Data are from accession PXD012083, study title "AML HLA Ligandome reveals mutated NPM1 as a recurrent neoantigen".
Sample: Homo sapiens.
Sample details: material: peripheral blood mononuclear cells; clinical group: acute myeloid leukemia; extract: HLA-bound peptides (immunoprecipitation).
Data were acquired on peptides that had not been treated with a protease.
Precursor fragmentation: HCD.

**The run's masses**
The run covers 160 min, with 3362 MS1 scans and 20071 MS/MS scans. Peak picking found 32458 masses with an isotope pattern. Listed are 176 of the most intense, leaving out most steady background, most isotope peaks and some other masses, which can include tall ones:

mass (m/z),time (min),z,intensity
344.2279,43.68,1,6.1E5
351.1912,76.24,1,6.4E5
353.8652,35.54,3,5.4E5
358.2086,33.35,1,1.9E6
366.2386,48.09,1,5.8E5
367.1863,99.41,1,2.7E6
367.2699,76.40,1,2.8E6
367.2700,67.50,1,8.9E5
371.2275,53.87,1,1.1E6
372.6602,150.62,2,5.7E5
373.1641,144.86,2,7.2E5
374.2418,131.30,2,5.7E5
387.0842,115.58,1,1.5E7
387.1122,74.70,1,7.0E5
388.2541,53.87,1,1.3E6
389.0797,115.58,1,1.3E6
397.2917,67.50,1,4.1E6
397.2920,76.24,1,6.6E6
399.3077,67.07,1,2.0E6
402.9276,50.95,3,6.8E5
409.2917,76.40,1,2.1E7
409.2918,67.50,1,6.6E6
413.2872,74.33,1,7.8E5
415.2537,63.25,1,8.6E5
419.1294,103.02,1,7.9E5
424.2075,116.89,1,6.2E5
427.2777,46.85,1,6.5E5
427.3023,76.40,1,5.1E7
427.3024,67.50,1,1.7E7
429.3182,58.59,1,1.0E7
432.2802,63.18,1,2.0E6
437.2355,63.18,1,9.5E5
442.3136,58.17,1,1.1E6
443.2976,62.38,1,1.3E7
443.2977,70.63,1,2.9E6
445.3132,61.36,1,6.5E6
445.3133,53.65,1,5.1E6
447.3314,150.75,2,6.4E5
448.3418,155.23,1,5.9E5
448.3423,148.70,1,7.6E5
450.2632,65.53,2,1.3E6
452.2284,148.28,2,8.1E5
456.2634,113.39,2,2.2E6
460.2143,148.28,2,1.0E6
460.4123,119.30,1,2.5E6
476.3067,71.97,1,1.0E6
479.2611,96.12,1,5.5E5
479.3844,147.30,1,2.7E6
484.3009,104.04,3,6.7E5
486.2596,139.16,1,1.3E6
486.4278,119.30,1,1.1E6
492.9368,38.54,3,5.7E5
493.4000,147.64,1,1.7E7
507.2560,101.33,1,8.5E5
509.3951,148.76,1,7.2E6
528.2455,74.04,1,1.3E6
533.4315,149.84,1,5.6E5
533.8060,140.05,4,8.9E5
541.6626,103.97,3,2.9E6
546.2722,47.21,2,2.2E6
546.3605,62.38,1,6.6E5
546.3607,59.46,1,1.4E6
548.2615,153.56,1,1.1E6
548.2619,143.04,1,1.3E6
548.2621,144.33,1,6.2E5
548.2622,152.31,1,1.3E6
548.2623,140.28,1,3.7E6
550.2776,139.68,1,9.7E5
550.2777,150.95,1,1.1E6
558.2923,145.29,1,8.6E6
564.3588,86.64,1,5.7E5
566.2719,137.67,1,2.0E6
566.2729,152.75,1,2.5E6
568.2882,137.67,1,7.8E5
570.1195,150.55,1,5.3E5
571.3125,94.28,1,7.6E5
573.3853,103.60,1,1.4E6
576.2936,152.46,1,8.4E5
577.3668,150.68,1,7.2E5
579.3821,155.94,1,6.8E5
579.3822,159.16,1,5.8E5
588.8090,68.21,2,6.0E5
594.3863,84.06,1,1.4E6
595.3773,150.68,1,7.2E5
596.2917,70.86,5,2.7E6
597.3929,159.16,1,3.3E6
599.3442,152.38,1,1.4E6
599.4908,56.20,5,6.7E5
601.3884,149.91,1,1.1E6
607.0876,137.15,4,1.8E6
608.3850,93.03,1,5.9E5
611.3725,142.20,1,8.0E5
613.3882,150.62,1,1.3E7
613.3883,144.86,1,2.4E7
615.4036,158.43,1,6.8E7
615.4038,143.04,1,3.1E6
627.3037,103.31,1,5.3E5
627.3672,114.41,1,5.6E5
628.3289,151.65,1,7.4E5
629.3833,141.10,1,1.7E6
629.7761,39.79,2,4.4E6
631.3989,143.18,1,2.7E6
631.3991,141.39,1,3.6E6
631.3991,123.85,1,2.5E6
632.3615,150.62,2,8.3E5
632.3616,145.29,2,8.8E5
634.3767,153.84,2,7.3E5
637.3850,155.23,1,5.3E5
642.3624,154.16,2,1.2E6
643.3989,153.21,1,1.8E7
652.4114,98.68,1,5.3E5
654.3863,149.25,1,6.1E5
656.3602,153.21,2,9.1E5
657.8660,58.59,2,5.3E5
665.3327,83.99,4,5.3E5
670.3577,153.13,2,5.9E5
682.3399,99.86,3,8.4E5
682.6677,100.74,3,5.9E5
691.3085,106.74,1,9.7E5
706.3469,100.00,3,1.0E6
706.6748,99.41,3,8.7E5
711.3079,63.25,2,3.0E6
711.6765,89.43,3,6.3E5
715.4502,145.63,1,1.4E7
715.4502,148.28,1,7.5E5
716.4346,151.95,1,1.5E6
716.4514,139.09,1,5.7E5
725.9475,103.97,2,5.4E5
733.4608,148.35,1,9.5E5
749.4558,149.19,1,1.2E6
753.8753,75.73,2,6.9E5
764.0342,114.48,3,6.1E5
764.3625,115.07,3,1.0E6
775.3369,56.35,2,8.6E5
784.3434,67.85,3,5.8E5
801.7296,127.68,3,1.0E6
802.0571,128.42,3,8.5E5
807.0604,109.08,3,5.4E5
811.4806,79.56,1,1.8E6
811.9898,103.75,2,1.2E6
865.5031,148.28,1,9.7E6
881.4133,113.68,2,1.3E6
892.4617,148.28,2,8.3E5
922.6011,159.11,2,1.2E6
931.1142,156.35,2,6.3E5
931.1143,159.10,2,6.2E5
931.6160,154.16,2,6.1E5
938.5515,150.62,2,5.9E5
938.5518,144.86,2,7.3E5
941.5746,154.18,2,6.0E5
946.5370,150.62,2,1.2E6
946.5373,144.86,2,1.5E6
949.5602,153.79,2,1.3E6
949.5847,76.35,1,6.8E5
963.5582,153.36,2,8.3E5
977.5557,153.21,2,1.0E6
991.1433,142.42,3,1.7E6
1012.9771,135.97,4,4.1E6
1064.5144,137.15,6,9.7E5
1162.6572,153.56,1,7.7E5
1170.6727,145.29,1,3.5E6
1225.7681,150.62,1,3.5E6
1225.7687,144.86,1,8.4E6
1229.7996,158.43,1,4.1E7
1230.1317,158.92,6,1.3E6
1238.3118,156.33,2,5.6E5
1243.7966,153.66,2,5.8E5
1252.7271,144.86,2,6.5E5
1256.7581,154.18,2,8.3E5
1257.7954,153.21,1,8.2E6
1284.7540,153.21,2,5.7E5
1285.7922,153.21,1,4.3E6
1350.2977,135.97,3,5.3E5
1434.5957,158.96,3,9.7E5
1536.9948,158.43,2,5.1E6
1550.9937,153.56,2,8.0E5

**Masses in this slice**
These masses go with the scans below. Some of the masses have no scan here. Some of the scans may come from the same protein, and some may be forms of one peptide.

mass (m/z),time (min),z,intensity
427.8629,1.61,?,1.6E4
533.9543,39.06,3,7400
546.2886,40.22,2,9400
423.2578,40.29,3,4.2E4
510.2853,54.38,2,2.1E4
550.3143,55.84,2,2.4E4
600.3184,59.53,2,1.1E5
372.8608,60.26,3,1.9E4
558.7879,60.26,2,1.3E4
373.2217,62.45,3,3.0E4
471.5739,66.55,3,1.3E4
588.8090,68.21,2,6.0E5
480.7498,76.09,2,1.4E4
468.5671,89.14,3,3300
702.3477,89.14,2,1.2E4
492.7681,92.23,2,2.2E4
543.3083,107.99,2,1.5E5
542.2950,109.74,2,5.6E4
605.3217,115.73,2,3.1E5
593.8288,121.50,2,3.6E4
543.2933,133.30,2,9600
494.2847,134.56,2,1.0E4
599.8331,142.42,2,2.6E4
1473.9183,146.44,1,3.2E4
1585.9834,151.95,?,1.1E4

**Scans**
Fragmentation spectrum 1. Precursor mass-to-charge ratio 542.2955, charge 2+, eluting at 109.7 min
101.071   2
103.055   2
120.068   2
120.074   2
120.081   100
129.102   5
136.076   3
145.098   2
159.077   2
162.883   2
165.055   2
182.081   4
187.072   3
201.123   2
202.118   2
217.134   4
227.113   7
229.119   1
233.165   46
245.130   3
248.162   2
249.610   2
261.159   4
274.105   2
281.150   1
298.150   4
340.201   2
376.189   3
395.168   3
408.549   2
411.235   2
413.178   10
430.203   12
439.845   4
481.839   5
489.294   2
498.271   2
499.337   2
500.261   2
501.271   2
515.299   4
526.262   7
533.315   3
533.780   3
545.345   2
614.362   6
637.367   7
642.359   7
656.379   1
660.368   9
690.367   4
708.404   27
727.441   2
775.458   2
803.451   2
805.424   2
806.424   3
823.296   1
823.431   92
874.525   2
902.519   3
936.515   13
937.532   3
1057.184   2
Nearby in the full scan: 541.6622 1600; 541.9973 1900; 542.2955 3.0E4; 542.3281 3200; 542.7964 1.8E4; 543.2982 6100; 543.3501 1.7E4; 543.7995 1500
Call: FIDASRLVY, 0.99
From: Catenin alpha-1 (CTNNA1, P35221) (or a close relative)
Explained peaks: {"y1": 182.081, "y2": 281.150, "y5": 637.367, "y6": 708.404, "y7": 823.431, "y8": 936.515, "b2": 261.159, "b3": 376.189, "y7-H2O": 805.424, "a2": 233.165, "parent-NH3^2": 533.780, "int. AS": 159.077, "int. DA": 187.072, "int. ID-CO": 201.123, "int. ID": 229.119, "int. DAS": 274.105, "int. DASR": 430.203, "immonium F": 120.081, "immonium Y": 136.076}

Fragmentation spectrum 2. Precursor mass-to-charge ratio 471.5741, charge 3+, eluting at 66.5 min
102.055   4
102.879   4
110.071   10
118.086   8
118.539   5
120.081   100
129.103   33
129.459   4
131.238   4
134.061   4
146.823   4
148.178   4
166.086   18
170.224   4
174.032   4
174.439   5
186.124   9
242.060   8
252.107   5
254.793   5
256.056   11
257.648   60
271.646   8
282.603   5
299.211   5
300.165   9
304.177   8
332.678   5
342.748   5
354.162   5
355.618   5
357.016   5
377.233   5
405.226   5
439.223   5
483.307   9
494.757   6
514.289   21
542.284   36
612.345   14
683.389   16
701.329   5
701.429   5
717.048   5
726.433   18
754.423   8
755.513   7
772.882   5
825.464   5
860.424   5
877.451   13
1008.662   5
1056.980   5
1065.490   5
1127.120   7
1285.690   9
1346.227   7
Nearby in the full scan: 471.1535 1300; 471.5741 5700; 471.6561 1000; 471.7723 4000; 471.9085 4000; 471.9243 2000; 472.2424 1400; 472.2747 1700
Call: FRTHFGGGKTTGF, 0.99
From: Small ribosomal subunit protein eS24 (RPS24, P62847)
Explained peaks: {"y1": 166.086, "b2": 304.177, "b3": 405.226, "b4": 542.284, "b4^2": 271.646, "b8": 860.424, "b9^2": 494.757, "a3": 377.233, "a4": 514.289, "int. GGGK": 300.165, "immonium H": 110.071, "immonium F": 120.081}

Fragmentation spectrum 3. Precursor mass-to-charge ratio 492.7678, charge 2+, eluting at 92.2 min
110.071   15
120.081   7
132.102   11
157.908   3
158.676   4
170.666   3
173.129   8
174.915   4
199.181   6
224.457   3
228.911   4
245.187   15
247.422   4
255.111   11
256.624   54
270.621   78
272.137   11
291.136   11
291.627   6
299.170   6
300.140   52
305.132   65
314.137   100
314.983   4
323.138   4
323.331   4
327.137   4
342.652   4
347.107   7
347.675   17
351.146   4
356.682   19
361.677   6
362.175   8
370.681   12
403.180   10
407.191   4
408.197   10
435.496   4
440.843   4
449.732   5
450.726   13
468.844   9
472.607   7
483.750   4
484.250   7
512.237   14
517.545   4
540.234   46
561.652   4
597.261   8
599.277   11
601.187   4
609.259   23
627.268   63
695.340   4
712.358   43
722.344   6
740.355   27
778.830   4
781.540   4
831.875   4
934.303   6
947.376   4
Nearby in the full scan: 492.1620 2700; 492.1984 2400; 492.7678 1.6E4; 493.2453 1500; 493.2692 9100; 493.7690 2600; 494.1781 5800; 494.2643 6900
Call: DRMHSLLI, 0.98
From: Coatomer subunit alpha (COPA, P53621)
Explained peaks: {"y1": 132.102, "y2": 245.187, "b2": 272.137, "b3": 403.180, "b4": 540.234, "b4^2": 270.621, "b5": 627.268, "b5^2": 314.137, "b6": 740.355, "b6^2": 370.681, "b2-NH3": 255.111, "b5-H2O": 609.259, "b5-H2O^2": 305.132, "b6-H2O": 722.344, "b6-H2O^2": 361.677, "a5": 599.277, "a6": 712.358, "parent-NH3^2": 484.250, "immonium H": 110.071}

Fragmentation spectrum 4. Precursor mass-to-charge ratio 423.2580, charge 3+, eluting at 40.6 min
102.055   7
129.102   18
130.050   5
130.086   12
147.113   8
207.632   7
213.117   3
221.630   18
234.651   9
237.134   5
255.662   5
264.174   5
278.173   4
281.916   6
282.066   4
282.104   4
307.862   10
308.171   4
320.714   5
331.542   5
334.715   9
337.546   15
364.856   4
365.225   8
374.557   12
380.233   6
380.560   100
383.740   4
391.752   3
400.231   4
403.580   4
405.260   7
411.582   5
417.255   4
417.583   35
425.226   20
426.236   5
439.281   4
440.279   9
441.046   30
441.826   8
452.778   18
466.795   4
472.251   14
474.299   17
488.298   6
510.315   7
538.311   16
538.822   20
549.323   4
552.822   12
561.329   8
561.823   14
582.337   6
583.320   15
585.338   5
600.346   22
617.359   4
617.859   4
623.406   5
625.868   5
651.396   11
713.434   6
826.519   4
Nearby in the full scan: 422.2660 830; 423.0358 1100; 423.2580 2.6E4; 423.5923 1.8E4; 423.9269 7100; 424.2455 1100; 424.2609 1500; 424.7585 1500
Call: [Acetyl]-SRRLLPRAEK, 0.99
From: Heterogeneous nuclear ribonucleoprotein L (HNRNPL, P14866)
Explained peaks: {"y1": 147.113, "y5": 600.346, "y6": 713.434, "y7": 826.519, "b1": 130.050, "b3^2": 221.630, "b4^2": 278.173, "b5^2": 334.715, "b9^2": 561.329, "y1-H2O": 129.102, "y1-NH3": 130.086, "y5-H2O": 582.337, "y5-NH3": 583.320, "b3-NH3": 425.226, "b3-NH3^2": 213.117, "b4-NH3": 538.311, "b5-NH3": 651.396, "b7-NH3^2": 452.778, "b8-NH3^2": 488.298, "b9-NH3^2": 552.822, "a1": 102.055, "parent-H2O^3": 417.255, "parent-NH3^3": 417.583}

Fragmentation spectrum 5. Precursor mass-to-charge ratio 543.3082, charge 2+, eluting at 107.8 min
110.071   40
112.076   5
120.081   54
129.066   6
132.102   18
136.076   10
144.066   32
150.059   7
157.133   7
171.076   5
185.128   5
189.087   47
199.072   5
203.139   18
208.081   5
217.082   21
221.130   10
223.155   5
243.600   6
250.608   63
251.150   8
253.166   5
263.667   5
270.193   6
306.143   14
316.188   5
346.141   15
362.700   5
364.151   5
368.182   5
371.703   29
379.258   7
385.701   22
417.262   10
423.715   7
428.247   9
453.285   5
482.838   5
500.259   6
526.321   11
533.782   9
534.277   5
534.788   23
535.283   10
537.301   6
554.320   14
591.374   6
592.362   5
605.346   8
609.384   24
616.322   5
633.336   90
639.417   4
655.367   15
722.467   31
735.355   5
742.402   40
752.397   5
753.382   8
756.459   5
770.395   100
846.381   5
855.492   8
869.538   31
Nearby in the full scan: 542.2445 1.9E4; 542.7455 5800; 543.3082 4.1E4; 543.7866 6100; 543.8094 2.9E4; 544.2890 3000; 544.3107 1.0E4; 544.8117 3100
Call: DTFIRHIAL, 0.99
From: Putative neutrophil cytosol factor 1B (NCF1B, A6NI72) (or a close relative)
Explained peaks: {"y1": 132.102, "y2": 203.139, "y4": 453.285, "y5": 609.384, "y6": 722.467, "y7": 869.538, "b2": 217.082, "b3": 364.151, "b5": 633.336, "b6": 770.395, "b6^2": 385.701, "y2-H2O": 185.128, "y5-NH3": 592.362, "b2-H2O": 199.072, "b3-H2O": 346.141, "a2": 189.087, "a5": 605.346, "a6": 742.402, "int. HI-CO": 223.155, "int. HI": 251.150, "int. IR": 270.193, "int. FIR": 417.262, "int. FIRH": 554.320, "immonium H": 110.071, "immonium F": 120.081}

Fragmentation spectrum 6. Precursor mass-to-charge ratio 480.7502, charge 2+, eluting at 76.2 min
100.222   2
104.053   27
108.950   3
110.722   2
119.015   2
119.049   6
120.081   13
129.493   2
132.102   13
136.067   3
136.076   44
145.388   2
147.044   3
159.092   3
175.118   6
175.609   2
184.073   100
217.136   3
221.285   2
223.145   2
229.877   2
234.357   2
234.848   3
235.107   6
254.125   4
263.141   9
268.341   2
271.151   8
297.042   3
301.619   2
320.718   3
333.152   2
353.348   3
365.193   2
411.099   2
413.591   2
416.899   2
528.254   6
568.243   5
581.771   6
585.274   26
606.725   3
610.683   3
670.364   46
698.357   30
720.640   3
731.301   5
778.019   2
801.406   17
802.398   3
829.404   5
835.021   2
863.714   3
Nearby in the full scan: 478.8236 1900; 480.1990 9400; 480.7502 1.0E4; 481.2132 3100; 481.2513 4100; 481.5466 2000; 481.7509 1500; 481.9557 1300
Call: NRQEGLMI, 0.99
From: Pleckstrin (PLEK, P08567)
Explained peaks: {"y1": 132.102, "y2": 263.141, "b2": 271.151, "b4": 528.254, "b5": 585.274, "b6": 698.357, "b7": 829.404, "b2-NH3": 254.125, "b5-NH3": 568.243, "a6": 670.364, "a7": 801.406, "immonium M": 104.053}

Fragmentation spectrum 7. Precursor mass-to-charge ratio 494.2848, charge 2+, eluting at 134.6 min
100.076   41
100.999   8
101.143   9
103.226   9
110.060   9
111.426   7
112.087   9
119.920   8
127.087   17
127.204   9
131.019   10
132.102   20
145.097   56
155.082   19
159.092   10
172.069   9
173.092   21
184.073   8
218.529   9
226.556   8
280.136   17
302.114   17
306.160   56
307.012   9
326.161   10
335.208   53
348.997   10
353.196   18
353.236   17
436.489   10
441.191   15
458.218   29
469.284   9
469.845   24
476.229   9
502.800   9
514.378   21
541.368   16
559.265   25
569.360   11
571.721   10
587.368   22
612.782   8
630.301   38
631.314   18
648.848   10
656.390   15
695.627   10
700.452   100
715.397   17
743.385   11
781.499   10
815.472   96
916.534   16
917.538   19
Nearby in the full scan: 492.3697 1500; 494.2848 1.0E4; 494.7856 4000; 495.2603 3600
Call: ATDWRLIL, 0.99
From: Cytochrome b-c1 complex subunit 10 (UQCR11, O14957)
Explained peaks: {"y1": 132.102, "y4": 514.378, "y5": 700.452, "y6": 815.472, "y7": 916.534, "b2": 173.092, "b5": 630.301, "b6": 743.385, "b2-H2O": 155.082, "a2": 145.097, "int. DWR": 458.218, "int. TDWR": 559.265, "int. WRLI": 569.360, "immonium R-NH3": 112.087, "immonium W": 159.092}

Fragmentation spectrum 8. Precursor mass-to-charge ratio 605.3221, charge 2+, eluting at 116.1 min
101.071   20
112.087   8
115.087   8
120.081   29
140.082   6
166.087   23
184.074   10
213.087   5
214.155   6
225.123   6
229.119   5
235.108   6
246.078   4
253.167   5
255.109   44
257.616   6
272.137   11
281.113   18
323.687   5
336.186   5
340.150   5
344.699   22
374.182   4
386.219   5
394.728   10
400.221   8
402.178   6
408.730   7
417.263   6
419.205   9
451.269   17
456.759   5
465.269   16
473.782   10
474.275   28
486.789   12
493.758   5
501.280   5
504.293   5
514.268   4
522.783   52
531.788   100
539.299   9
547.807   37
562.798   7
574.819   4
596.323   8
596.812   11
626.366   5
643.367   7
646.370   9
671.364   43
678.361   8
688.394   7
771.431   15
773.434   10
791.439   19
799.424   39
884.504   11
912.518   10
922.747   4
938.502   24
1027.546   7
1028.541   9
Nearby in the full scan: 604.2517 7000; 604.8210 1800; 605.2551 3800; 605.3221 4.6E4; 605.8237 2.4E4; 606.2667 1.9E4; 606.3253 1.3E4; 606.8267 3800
Call: DRFLRQLDF, 0.99
From: Coatomer subunit alpha (COPA, P53621)
Explained peaks: {"y1": 166.087, "y2": 281.113, "y5": 678.361, "y6": 791.439, "y7": 938.502, "y8^2": 547.807, "b2": 272.137, "b3": 419.205, "b5": 688.394, "b5^2": 344.699, "b6^2": 408.730, "b7^2": 465.269, "b8^2": 522.783, "y6-H2O": 773.434, "y8-NH3^2": 539.299, "b2-NH3": 255.109, "b3-NH3": 402.178, "b4-H2O": 514.268, "b5-NH3": 671.364, "b5-NH3^2": 336.186, "b6-NH3": 799.424, "b6-NH3^2": 400.221, "b7-NH3": 912.518, "b7-NH3^2": 456.759, "b8-NH3": 1027.546, "parent-H2O^2": 596.323, "parent-NH3^2": 596.812, "int. LD": 229.119, "int. RFL": 417.263, "immonium Q": 101.071, "immonium R-NH3": 112.087, "immonium F": 120.081, "b8-NH3 13C": 1028.541}

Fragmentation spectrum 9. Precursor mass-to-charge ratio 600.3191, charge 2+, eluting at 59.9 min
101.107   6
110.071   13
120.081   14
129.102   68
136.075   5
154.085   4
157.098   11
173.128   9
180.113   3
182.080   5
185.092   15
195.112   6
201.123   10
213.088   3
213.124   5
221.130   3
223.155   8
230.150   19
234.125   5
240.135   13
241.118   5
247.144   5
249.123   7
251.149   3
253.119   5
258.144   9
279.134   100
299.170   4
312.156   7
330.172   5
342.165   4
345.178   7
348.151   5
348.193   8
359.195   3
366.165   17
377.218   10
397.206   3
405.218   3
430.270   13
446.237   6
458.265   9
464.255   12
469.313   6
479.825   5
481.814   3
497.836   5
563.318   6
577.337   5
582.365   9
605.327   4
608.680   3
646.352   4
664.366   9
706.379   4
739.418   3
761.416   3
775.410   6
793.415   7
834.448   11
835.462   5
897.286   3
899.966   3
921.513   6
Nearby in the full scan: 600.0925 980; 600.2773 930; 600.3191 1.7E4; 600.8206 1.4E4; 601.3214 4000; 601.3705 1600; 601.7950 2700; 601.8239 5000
Call: KETVFTKSPY, 0.99
From: Small ribosomal subunit protein uS5 (RPS2, P15880)
Explained peaks: {"y1": 182.080, "y2": 279.134, "y3": 366.165, "b2": 258.144, "b3": 359.195, "b4": 458.265, "b5": 605.327, "b6": 706.379, "b8": 921.513, "y3-H2O": 348.151, "b2-H2O": 240.135, "b2-NH3": 241.118, "b3-NH3": 342.165, "b6-NH3^2": 345.178, "a1": 101.107, "a2": 230.150, "a4": 430.270, "a5": 577.337, "int. SP-CO": 157.098, "int. TV-CO": 173.128, "int. SP": 185.092, "int. TV": 201.123, "int. FT-CO": 221.130, "int. VF": 247.144, "int. FT": 249.123, "int. TVF": 348.193, "int. FTK": 377.218, "immonium F": 120.081, "immonium Y": 136.075}

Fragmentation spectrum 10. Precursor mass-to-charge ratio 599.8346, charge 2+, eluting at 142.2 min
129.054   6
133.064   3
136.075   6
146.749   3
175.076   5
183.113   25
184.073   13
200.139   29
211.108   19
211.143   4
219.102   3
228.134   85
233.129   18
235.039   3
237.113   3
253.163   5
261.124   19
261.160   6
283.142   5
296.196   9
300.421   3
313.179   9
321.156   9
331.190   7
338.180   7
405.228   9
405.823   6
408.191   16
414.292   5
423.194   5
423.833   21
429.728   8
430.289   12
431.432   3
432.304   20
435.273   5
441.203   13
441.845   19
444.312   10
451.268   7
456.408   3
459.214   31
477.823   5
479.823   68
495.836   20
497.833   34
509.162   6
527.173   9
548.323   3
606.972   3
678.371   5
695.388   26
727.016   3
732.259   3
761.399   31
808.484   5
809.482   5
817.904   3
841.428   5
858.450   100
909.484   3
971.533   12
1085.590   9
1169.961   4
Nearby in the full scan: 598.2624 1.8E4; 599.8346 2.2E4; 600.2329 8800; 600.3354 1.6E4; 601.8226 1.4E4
Call: LNLPYFLRY, 0.99
From: E3 ubiquitin-protein ligase UBR4 (UBR4, Q5T4S7)
Explained peaks: {"y2": 338.180, "y3": 451.268, "y5": 761.399, "y6": 858.450, "y6^2": 429.728, "y7": 971.533, "y8": 1085.590, "b2": 228.134, "y2-NH3": 321.156, "y6-NH3": 841.428, "b2-NH3": 211.108, "a2": 200.139, "int. PYF": 408.191, "immonium Y": 136.075}

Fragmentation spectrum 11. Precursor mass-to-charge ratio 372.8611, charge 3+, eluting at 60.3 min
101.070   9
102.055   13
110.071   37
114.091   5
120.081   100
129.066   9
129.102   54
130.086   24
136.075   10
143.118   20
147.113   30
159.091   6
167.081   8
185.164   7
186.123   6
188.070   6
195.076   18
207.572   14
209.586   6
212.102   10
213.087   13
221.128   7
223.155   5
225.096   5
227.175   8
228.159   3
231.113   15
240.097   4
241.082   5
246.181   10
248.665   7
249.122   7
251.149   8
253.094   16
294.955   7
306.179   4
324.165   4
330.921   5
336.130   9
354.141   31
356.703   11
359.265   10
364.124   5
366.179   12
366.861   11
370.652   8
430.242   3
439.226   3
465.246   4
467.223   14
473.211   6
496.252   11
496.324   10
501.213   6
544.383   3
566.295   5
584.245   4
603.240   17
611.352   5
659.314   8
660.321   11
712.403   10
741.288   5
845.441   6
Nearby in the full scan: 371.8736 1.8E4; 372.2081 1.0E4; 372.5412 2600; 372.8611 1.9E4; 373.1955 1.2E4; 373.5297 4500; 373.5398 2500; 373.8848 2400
Call: QEFTDHLVK, 0.99
From: Small ribosomal subunit protein uS5 (RPS2, P15880)
Explained peaks: {"y1": 147.113, "y2": 246.181, "y3": 359.265, "y4": 496.324, "y4^2": 248.665, "y5": 611.352, "y5^2": 306.179, "y6": 712.403, "y6^2": 356.703, "y7^2": 430.242, "y1-H2O": 129.102, "y1-NH3": 130.086, "b2-H2O": 240.097, "b2-NH3": 241.082, "b5-H2O": 603.240, "b6-NH3": 741.288, "b6-H2O^2": 370.652, "a1": 101.070, "parent-H2O^3": 366.861, "int. FT-CO": 221.128, "int. HL-CO": 223.155, "int. DH-CO": 225.096, "int. FT-H2O": 231.113, "int. FT": 249.122, "int. HL": 251.149, "int. DH": 253.094, "int. TDH-H2O": 336.130, "int. TDH": 354.141, "int. DHL": 366.179, "int. DHLV": 465.246, "int. TDHL": 467.223, "int. FTDH": 501.213, "immonium E": 102.055, "immonium H": 110.071, "immonium F": 120.081}

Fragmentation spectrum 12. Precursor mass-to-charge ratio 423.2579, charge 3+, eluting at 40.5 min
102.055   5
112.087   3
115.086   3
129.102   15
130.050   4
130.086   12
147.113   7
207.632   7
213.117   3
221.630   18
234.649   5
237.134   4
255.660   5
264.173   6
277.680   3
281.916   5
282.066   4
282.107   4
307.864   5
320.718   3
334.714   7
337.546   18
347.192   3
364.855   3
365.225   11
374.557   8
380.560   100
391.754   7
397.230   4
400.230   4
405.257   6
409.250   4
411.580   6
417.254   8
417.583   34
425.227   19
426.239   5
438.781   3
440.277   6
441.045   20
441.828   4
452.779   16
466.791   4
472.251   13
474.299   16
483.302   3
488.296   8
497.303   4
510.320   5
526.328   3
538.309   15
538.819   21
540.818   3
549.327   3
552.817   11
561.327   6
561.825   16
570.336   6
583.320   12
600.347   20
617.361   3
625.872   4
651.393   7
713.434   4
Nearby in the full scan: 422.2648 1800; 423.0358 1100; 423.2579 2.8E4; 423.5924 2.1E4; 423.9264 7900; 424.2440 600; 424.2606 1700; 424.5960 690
The same precursor as scan 4 and at about the same time. Recurring here: scan 4's b1, b3^2, b5^2, b9^2, y1, y5 and y6.
Call: [Acetyl]-SRRLLPRAEK, 0.99
From: Heterogeneous nuclear ribonucleoprotein L (HNRNPL, P14866)
Explained peaks: {"y1": 147.113, "y3": 347.192, "y5": 600.347, "y6": 713.434, "b1": 130.050, "b3^2": 221.630, "b5^2": 334.714, "b9^2": 561.327, "y1-H2O": 129.102, "y1-NH3": 130.086, "y5-NH3": 583.320, "y8-NH3^2": 483.302, "b3-NH3": 425.227, "b3-NH3^2": 213.117, "b4-NH3": 538.309, "b5-NH3": 651.393, "b7-NH3^2": 452.779, "b8-NH3^2": 488.296, "b9-NH3^2": 552.817, "a1": 102.055, "parent-H2O^3": 417.254, "parent-NH3^3": 417.583, "immonium R-NH3": 112.087}

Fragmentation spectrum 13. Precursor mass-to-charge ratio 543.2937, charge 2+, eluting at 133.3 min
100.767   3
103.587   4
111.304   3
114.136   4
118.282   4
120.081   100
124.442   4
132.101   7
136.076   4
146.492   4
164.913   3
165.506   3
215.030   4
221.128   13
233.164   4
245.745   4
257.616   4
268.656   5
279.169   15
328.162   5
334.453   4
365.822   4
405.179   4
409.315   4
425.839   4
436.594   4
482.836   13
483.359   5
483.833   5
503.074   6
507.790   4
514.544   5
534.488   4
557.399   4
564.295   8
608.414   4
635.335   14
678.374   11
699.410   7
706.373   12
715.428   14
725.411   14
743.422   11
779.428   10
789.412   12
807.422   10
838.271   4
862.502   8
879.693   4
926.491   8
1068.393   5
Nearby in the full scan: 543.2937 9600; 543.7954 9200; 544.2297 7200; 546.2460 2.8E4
Call: M[Oxidation]RFLAATFL, 0.99
From: NPC intracellular cholesterol transporter 2 (NPC2, P61916)
Explained peaks: {"y1": 132.101, "y2": 279.169, "b4": 564.295, "b5": 635.335, "b6": 706.373, "b7": 807.422, "b7-CH4SO": 743.422, "b7-H2O": 789.412, "a6": 678.374, "a7": 779.428, "immonium F": 120.081}

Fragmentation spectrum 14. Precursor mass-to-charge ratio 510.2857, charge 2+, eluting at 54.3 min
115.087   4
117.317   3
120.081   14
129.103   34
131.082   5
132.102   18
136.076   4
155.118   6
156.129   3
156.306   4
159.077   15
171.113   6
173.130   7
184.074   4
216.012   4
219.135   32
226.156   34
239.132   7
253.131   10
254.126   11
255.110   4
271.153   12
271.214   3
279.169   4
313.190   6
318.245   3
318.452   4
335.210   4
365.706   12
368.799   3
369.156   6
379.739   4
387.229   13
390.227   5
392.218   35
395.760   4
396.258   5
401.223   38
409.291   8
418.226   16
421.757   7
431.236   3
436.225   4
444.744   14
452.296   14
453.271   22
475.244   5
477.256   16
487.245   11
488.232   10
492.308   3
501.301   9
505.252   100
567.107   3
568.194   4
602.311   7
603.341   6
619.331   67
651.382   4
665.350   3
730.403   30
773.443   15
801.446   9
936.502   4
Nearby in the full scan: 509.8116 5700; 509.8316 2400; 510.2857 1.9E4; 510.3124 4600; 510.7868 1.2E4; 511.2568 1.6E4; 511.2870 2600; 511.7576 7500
Call: NRFSPKASL, 0.99
From: Tudor domain-containing protein 7 (TDRD7, Q8NHU6)
Explained peaks: {"y1": 132.102, "y2": 219.135, "y8^2": 453.271, "b2": 271.153, "b3": 418.226, "b4": 505.252, "b4^2": 253.131, "b5": 602.311, "b6": 730.403, "b6^2": 365.706, "b7": 801.446, "b7^2": 401.223, "b8^2": 444.744, "b2-NH3": 254.126, "b4-H2O": 487.245, "b4-NH3": 488.232, "b7-H2O^2": 392.218, "b8-NH3^2": 436.225, "a3": 390.227, "a7": 773.443, "int. AS-CO": 131.082, "int. AS": 159.077, "int. PK": 226.156, "int. SPK": 313.190, "immonium F": 120.081}

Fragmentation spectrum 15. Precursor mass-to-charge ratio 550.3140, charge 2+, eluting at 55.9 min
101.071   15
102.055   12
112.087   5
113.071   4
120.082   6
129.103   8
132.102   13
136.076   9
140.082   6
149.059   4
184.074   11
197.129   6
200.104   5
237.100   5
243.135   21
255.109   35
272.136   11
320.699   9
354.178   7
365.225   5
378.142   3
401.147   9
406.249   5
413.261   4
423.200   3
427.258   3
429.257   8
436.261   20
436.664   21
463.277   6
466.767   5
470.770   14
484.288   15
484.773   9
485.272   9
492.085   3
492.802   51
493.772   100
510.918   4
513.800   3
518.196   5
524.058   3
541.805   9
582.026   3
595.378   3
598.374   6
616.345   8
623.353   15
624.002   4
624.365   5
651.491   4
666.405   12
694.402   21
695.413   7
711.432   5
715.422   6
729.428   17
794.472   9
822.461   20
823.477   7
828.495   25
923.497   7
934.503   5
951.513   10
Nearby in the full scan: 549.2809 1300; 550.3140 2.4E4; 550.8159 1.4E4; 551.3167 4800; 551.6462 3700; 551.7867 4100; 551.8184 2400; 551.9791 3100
Call: DRVLRAQEI, 0.99
From: Neuronal pentraxin-2 (NPTX2, P47972)
Explained peaks: {"y1": 132.102, "y5": 616.345, "y6": 729.428, "y7": 828.495, "y8^2": 492.802, "b2": 272.136, "b4": 484.288, "b5^2": 320.699, "b6": 711.432, "b8^2": 484.773, "y2-H2O": 243.135, "b2-NH3": 255.109, "b3-NH3": 354.178, "b6-NH3": 694.402, "b7-NH3": 822.461, "b8-NH3": 951.513, "parent-NH3^2": 541.805, "int. AQ": 200.104, "immonium Q": 101.071, "immonium E": 102.055, "immonium R-NH3": 112.087, "b8^2 13C": 485.272}

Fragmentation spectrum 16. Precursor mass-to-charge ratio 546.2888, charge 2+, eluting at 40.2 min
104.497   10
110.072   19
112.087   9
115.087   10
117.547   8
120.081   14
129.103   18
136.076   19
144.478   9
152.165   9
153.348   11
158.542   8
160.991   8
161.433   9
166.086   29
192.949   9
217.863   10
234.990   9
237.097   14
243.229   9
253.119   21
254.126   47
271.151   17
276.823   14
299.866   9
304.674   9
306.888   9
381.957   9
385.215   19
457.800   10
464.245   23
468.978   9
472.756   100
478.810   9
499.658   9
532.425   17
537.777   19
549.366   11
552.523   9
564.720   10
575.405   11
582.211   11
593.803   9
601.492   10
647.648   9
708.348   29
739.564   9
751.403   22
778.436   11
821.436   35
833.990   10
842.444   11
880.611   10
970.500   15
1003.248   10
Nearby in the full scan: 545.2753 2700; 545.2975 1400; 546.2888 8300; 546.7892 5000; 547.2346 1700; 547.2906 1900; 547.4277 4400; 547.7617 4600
Call: NRLNNRASF, 0.95
From: Mitochondrial disaggregase (CLPB, Q9H078)
Explained peaks: {"y1": 166.086, "y2": 253.119, "y6": 708.348, "y7": 821.436, "b2": 271.151, "b2-NH3": 254.126, "b6-NH3": 751.403, "parent-NH3^2": 537.777, "immonium R-NH3": 112.087, "immonium F": 120.081}

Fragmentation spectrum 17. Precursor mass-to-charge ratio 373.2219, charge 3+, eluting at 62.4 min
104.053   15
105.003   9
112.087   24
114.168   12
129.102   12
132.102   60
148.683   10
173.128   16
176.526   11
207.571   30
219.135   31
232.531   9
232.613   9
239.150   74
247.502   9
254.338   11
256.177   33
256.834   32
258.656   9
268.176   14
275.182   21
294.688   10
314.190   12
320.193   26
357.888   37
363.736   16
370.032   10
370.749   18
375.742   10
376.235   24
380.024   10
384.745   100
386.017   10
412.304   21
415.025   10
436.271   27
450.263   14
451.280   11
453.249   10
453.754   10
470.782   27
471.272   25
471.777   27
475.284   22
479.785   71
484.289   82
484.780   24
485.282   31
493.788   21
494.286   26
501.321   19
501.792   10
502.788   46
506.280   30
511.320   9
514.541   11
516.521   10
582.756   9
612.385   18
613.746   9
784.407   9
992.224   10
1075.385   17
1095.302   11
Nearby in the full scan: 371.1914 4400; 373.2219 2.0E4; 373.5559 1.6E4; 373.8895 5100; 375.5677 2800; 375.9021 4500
Call: VRLDKRMSL, 0.99
From: Very large A-kinase anchor protein (CRYBG3, Q68DQ2)
Explained peaks: {"y1": 132.102, "y2": 219.135, "y4": 506.280, "b2": 256.177, "b4": 484.289, "b5": 612.385, "b6^2": 384.745, "b7^2": 450.263, "b8^2": 493.788, "b2-NH3": 239.150, "b6-H2O^2": 375.742, "b6-NH3^2": 376.235, "b8-H2O^2": 484.780, "immonium M": 104.053, "immonium R-NH3": 112.087}

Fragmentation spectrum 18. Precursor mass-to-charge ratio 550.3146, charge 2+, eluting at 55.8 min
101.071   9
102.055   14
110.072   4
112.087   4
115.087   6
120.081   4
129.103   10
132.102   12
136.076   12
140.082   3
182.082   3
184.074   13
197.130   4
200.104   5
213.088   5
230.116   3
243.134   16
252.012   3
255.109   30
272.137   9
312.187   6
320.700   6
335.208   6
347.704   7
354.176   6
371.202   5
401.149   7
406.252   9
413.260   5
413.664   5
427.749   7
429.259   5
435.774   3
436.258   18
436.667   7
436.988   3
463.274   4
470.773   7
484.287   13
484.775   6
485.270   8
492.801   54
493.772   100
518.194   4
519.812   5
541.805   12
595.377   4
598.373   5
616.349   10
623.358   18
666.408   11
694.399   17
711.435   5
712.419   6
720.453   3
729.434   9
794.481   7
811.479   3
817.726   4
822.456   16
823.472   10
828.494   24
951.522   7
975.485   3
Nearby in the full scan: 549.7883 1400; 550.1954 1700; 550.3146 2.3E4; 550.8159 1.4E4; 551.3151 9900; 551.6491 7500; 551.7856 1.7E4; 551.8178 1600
Same precursor as scan 15 and at about the same time. Shared peaks include that scan's b5^2, b6, b8^2, y1, y5, y6, y7 and y8^2.
Call: DRVLRAQEI, 0.99
From: Neuronal pentraxin-2 (NPTX2, P47972)
Explained peaks: {"y1": 132.102, "y5": 616.349, "y6": 729.434, "y7": 828.494, "y8^2": 492.801, "b2": 272.137, "b3": 371.202, "b4": 484.287, "b5^2": 320.700, "b6": 711.435, "b8^2": 484.775, "y2-H2O": 243.134, "y7-NH3": 811.479, "b2-NH3": 255.109, "b3-NH3": 354.176, "b5-NH3": 623.358, "b5-NH3^2": 312.187, "b6-NH3": 694.399, "b6-NH3^2": 347.704, "b7-NH3": 822.456, "parent-NH3^2": 541.805, "int. AQ": 200.104, "immonium Q": 101.071, "immonium E": 102.055, "immonium R-NH3": 112.087}

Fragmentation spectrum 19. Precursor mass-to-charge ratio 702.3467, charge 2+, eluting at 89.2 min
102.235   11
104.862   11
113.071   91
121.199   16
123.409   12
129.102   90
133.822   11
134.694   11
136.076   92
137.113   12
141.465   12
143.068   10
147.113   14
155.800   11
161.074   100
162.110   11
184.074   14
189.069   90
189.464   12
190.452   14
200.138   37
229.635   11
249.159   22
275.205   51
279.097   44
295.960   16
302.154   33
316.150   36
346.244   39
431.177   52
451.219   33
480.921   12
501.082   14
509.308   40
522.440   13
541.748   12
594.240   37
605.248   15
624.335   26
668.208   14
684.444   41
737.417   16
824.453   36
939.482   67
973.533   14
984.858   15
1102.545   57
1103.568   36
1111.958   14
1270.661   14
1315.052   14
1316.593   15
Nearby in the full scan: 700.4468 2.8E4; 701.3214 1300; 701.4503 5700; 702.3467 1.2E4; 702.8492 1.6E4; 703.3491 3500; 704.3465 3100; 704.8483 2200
Call: GMIYDSLDYAKK, 0.99
From: Small ribosomal subunit protein eS24 (RPS24, P62847)
Explained peaks: {"y1": 147.113, "y2": 275.205, "y3": 346.244, "y4": 509.308, "y5": 624.335, "y6": 737.417, "y7": 824.453, "y8": 939.482, "y9": 1102.545, "b2": 189.069, "b3": 302.154, "y1-H2O": 129.102, "a2": 161.074, "int. AK": 200.138, "int. YD": 279.097, "int. DSL": 316.150, "int. DSLD": 431.177, "immonium Y": 136.076}

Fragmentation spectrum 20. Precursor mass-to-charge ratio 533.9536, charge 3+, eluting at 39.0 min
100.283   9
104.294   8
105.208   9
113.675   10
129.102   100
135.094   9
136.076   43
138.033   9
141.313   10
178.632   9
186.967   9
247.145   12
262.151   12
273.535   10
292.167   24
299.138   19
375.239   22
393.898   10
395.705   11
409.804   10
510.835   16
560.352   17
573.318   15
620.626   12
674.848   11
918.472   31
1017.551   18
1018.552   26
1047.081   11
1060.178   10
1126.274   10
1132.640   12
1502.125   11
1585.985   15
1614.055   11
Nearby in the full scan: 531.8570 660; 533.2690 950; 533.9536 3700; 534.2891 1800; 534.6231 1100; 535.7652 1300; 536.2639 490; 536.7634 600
Call: no confident match

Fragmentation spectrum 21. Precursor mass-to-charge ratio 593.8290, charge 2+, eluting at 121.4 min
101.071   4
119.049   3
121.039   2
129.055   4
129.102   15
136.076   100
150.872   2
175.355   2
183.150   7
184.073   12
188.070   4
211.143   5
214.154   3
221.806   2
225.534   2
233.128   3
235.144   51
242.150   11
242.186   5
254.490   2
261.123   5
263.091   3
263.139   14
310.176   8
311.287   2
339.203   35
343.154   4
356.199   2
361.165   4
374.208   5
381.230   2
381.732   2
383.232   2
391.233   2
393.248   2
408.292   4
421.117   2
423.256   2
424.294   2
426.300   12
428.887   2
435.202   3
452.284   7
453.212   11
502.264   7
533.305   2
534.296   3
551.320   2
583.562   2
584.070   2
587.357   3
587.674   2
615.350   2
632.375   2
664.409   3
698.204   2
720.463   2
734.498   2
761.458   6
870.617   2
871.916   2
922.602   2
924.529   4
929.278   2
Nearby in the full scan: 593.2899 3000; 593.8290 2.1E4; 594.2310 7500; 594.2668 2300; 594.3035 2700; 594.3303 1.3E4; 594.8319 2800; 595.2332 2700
Call: YVYPLQLKY, 0.99
From: Dedicator of cytokinesis protein 11 (DOCK11, Q5JSL3)
Explained peaks: {"y2": 310.176, "y3": 423.256, "y4": 551.320, "y5": 664.409, "y6": 761.458, "y6^2": 381.230, "y7": 924.529, "b2": 263.139, "y4-H2O": 533.305, "y4-NH3": 534.296, "a2": 235.144, "int. PL-CO": 183.150, "int. PL": 211.143, "int. LQ-CO": 214.154, "int. YP-CO": 233.128, "int. LQ": 242.150, "int. LK": 242.186, "int. YP": 261.123, "int. PLQ": 339.203, "int. YPL": 374.208, "int. YPLQ": 502.264, "immonium Q": 101.071, "immonium Y": 136.076}

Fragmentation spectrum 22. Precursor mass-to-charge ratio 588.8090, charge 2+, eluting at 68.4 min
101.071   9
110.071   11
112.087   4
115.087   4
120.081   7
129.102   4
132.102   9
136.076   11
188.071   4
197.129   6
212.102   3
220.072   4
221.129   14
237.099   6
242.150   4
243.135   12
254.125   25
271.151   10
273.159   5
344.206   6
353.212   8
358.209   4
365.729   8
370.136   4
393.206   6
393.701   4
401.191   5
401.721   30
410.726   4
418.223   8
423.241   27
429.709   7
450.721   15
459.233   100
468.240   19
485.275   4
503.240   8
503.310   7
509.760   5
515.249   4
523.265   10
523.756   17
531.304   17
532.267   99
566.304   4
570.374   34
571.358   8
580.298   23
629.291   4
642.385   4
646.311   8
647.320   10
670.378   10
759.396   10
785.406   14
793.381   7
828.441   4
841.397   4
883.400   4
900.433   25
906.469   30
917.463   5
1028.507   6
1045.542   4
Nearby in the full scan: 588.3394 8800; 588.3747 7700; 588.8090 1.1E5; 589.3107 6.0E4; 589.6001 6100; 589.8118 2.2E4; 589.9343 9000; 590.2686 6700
Call: NRFIRDDQL, 0.99
From: Leucine-rich melanocyte differentiation-associated protein (LRMDA, Q9H2I8)
Explained peaks: {"y1": 132.102, "y5": 646.311, "y6": 759.396, "y7": 906.469, "b2": 271.151, "b3": 418.223, "b4": 531.304, "b5^2": 344.206, "b6^2": 401.721, "b7": 917.463, "b7^2": 459.233, "b8^2": 523.265, "y2-H2O": 242.150, "y2-NH3": 243.135, "y5-NH3": 629.291, "y8-NH3": 1045.542, "b2-NH3": 254.125, "b3-NH3": 401.191, "b5-NH3": 670.378, "b6-NH3": 785.406, "b6-NH3^2": 393.206, "b7-NH3": 900.433, "b7-NH3^2": 450.721, "a4": 503.310, "parent-NH3^2": 580.298, "immonium Q": 101.071, "immonium R-NH3": 112.087, "immonium F": 120.081}

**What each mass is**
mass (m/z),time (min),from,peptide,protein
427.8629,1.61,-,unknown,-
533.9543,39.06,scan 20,unknown,-
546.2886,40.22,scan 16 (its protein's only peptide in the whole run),NRLNNRASF,CLPB (rests on one peptide)
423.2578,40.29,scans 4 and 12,[Acetyl]-SRRLLPRAEK,HNRNPL
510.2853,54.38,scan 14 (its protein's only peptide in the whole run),NRFSPKASL,TDRD7 (rests on one peptide)
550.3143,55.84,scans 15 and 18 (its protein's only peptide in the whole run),DRVLRAQEI,NPTX2 (rests on one peptide)
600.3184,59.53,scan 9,KETVFTKSPY,RPS2
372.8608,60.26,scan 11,QEFTDHLVK,RPS2
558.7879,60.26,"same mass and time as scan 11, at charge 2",QEFTDHLVK,RPS2
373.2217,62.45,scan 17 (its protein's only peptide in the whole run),VRLDKRMSL,CRYBG3 (rests on one peptide)
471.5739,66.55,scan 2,FRTHFGGGKTTGF,RPS24
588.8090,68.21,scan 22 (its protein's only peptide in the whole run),NRFIRDDQL,LRMDA (rests on one peptide)
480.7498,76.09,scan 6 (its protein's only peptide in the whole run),NRQEGLMI,PLEK (rests on one peptide)
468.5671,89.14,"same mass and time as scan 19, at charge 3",GMIYDSLDYAKK,RPS24
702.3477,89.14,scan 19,GMIYDSLDYAKK,RPS24
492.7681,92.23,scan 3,DRMHSLLI,COPA
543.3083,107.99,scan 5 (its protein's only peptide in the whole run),DTFIRHIAL,NCF1B (or a close relative) (rests on one peptide)
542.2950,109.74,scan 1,FIDASRLVY,CTNNA1 (or a close relative)
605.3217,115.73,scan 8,DRFLRQLDF,COPA
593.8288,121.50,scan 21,YVYPLQLKY,DOCK11
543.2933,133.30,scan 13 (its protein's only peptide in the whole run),M[Oxidation]RFLAATFL,NPC2 (rests on one peptide)
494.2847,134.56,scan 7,ATDWRLIL,UQCR11
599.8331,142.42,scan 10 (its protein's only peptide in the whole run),LNLPYFLRY,UBR4 (rests on one peptide)
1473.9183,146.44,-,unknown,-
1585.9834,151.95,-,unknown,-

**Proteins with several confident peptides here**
- Scans 2 and 19: 2 peptides of Small ribosomal subunit protein eS24 (RPS24, P62847). These scans cover residues 60-84 of its 133 residues.
- Scans 3 and 8: 2 peptides of Coatomer subunit alpha (COPA, P53621). These scans cover residues 338-346 and 430-437 of its 1224 residues.
- Scans 9 and 11: 2 peptides of Small ribosomal subunit protein uS5 (RPS2, P15880). These scans cover residues 257-275 of its 293 residues.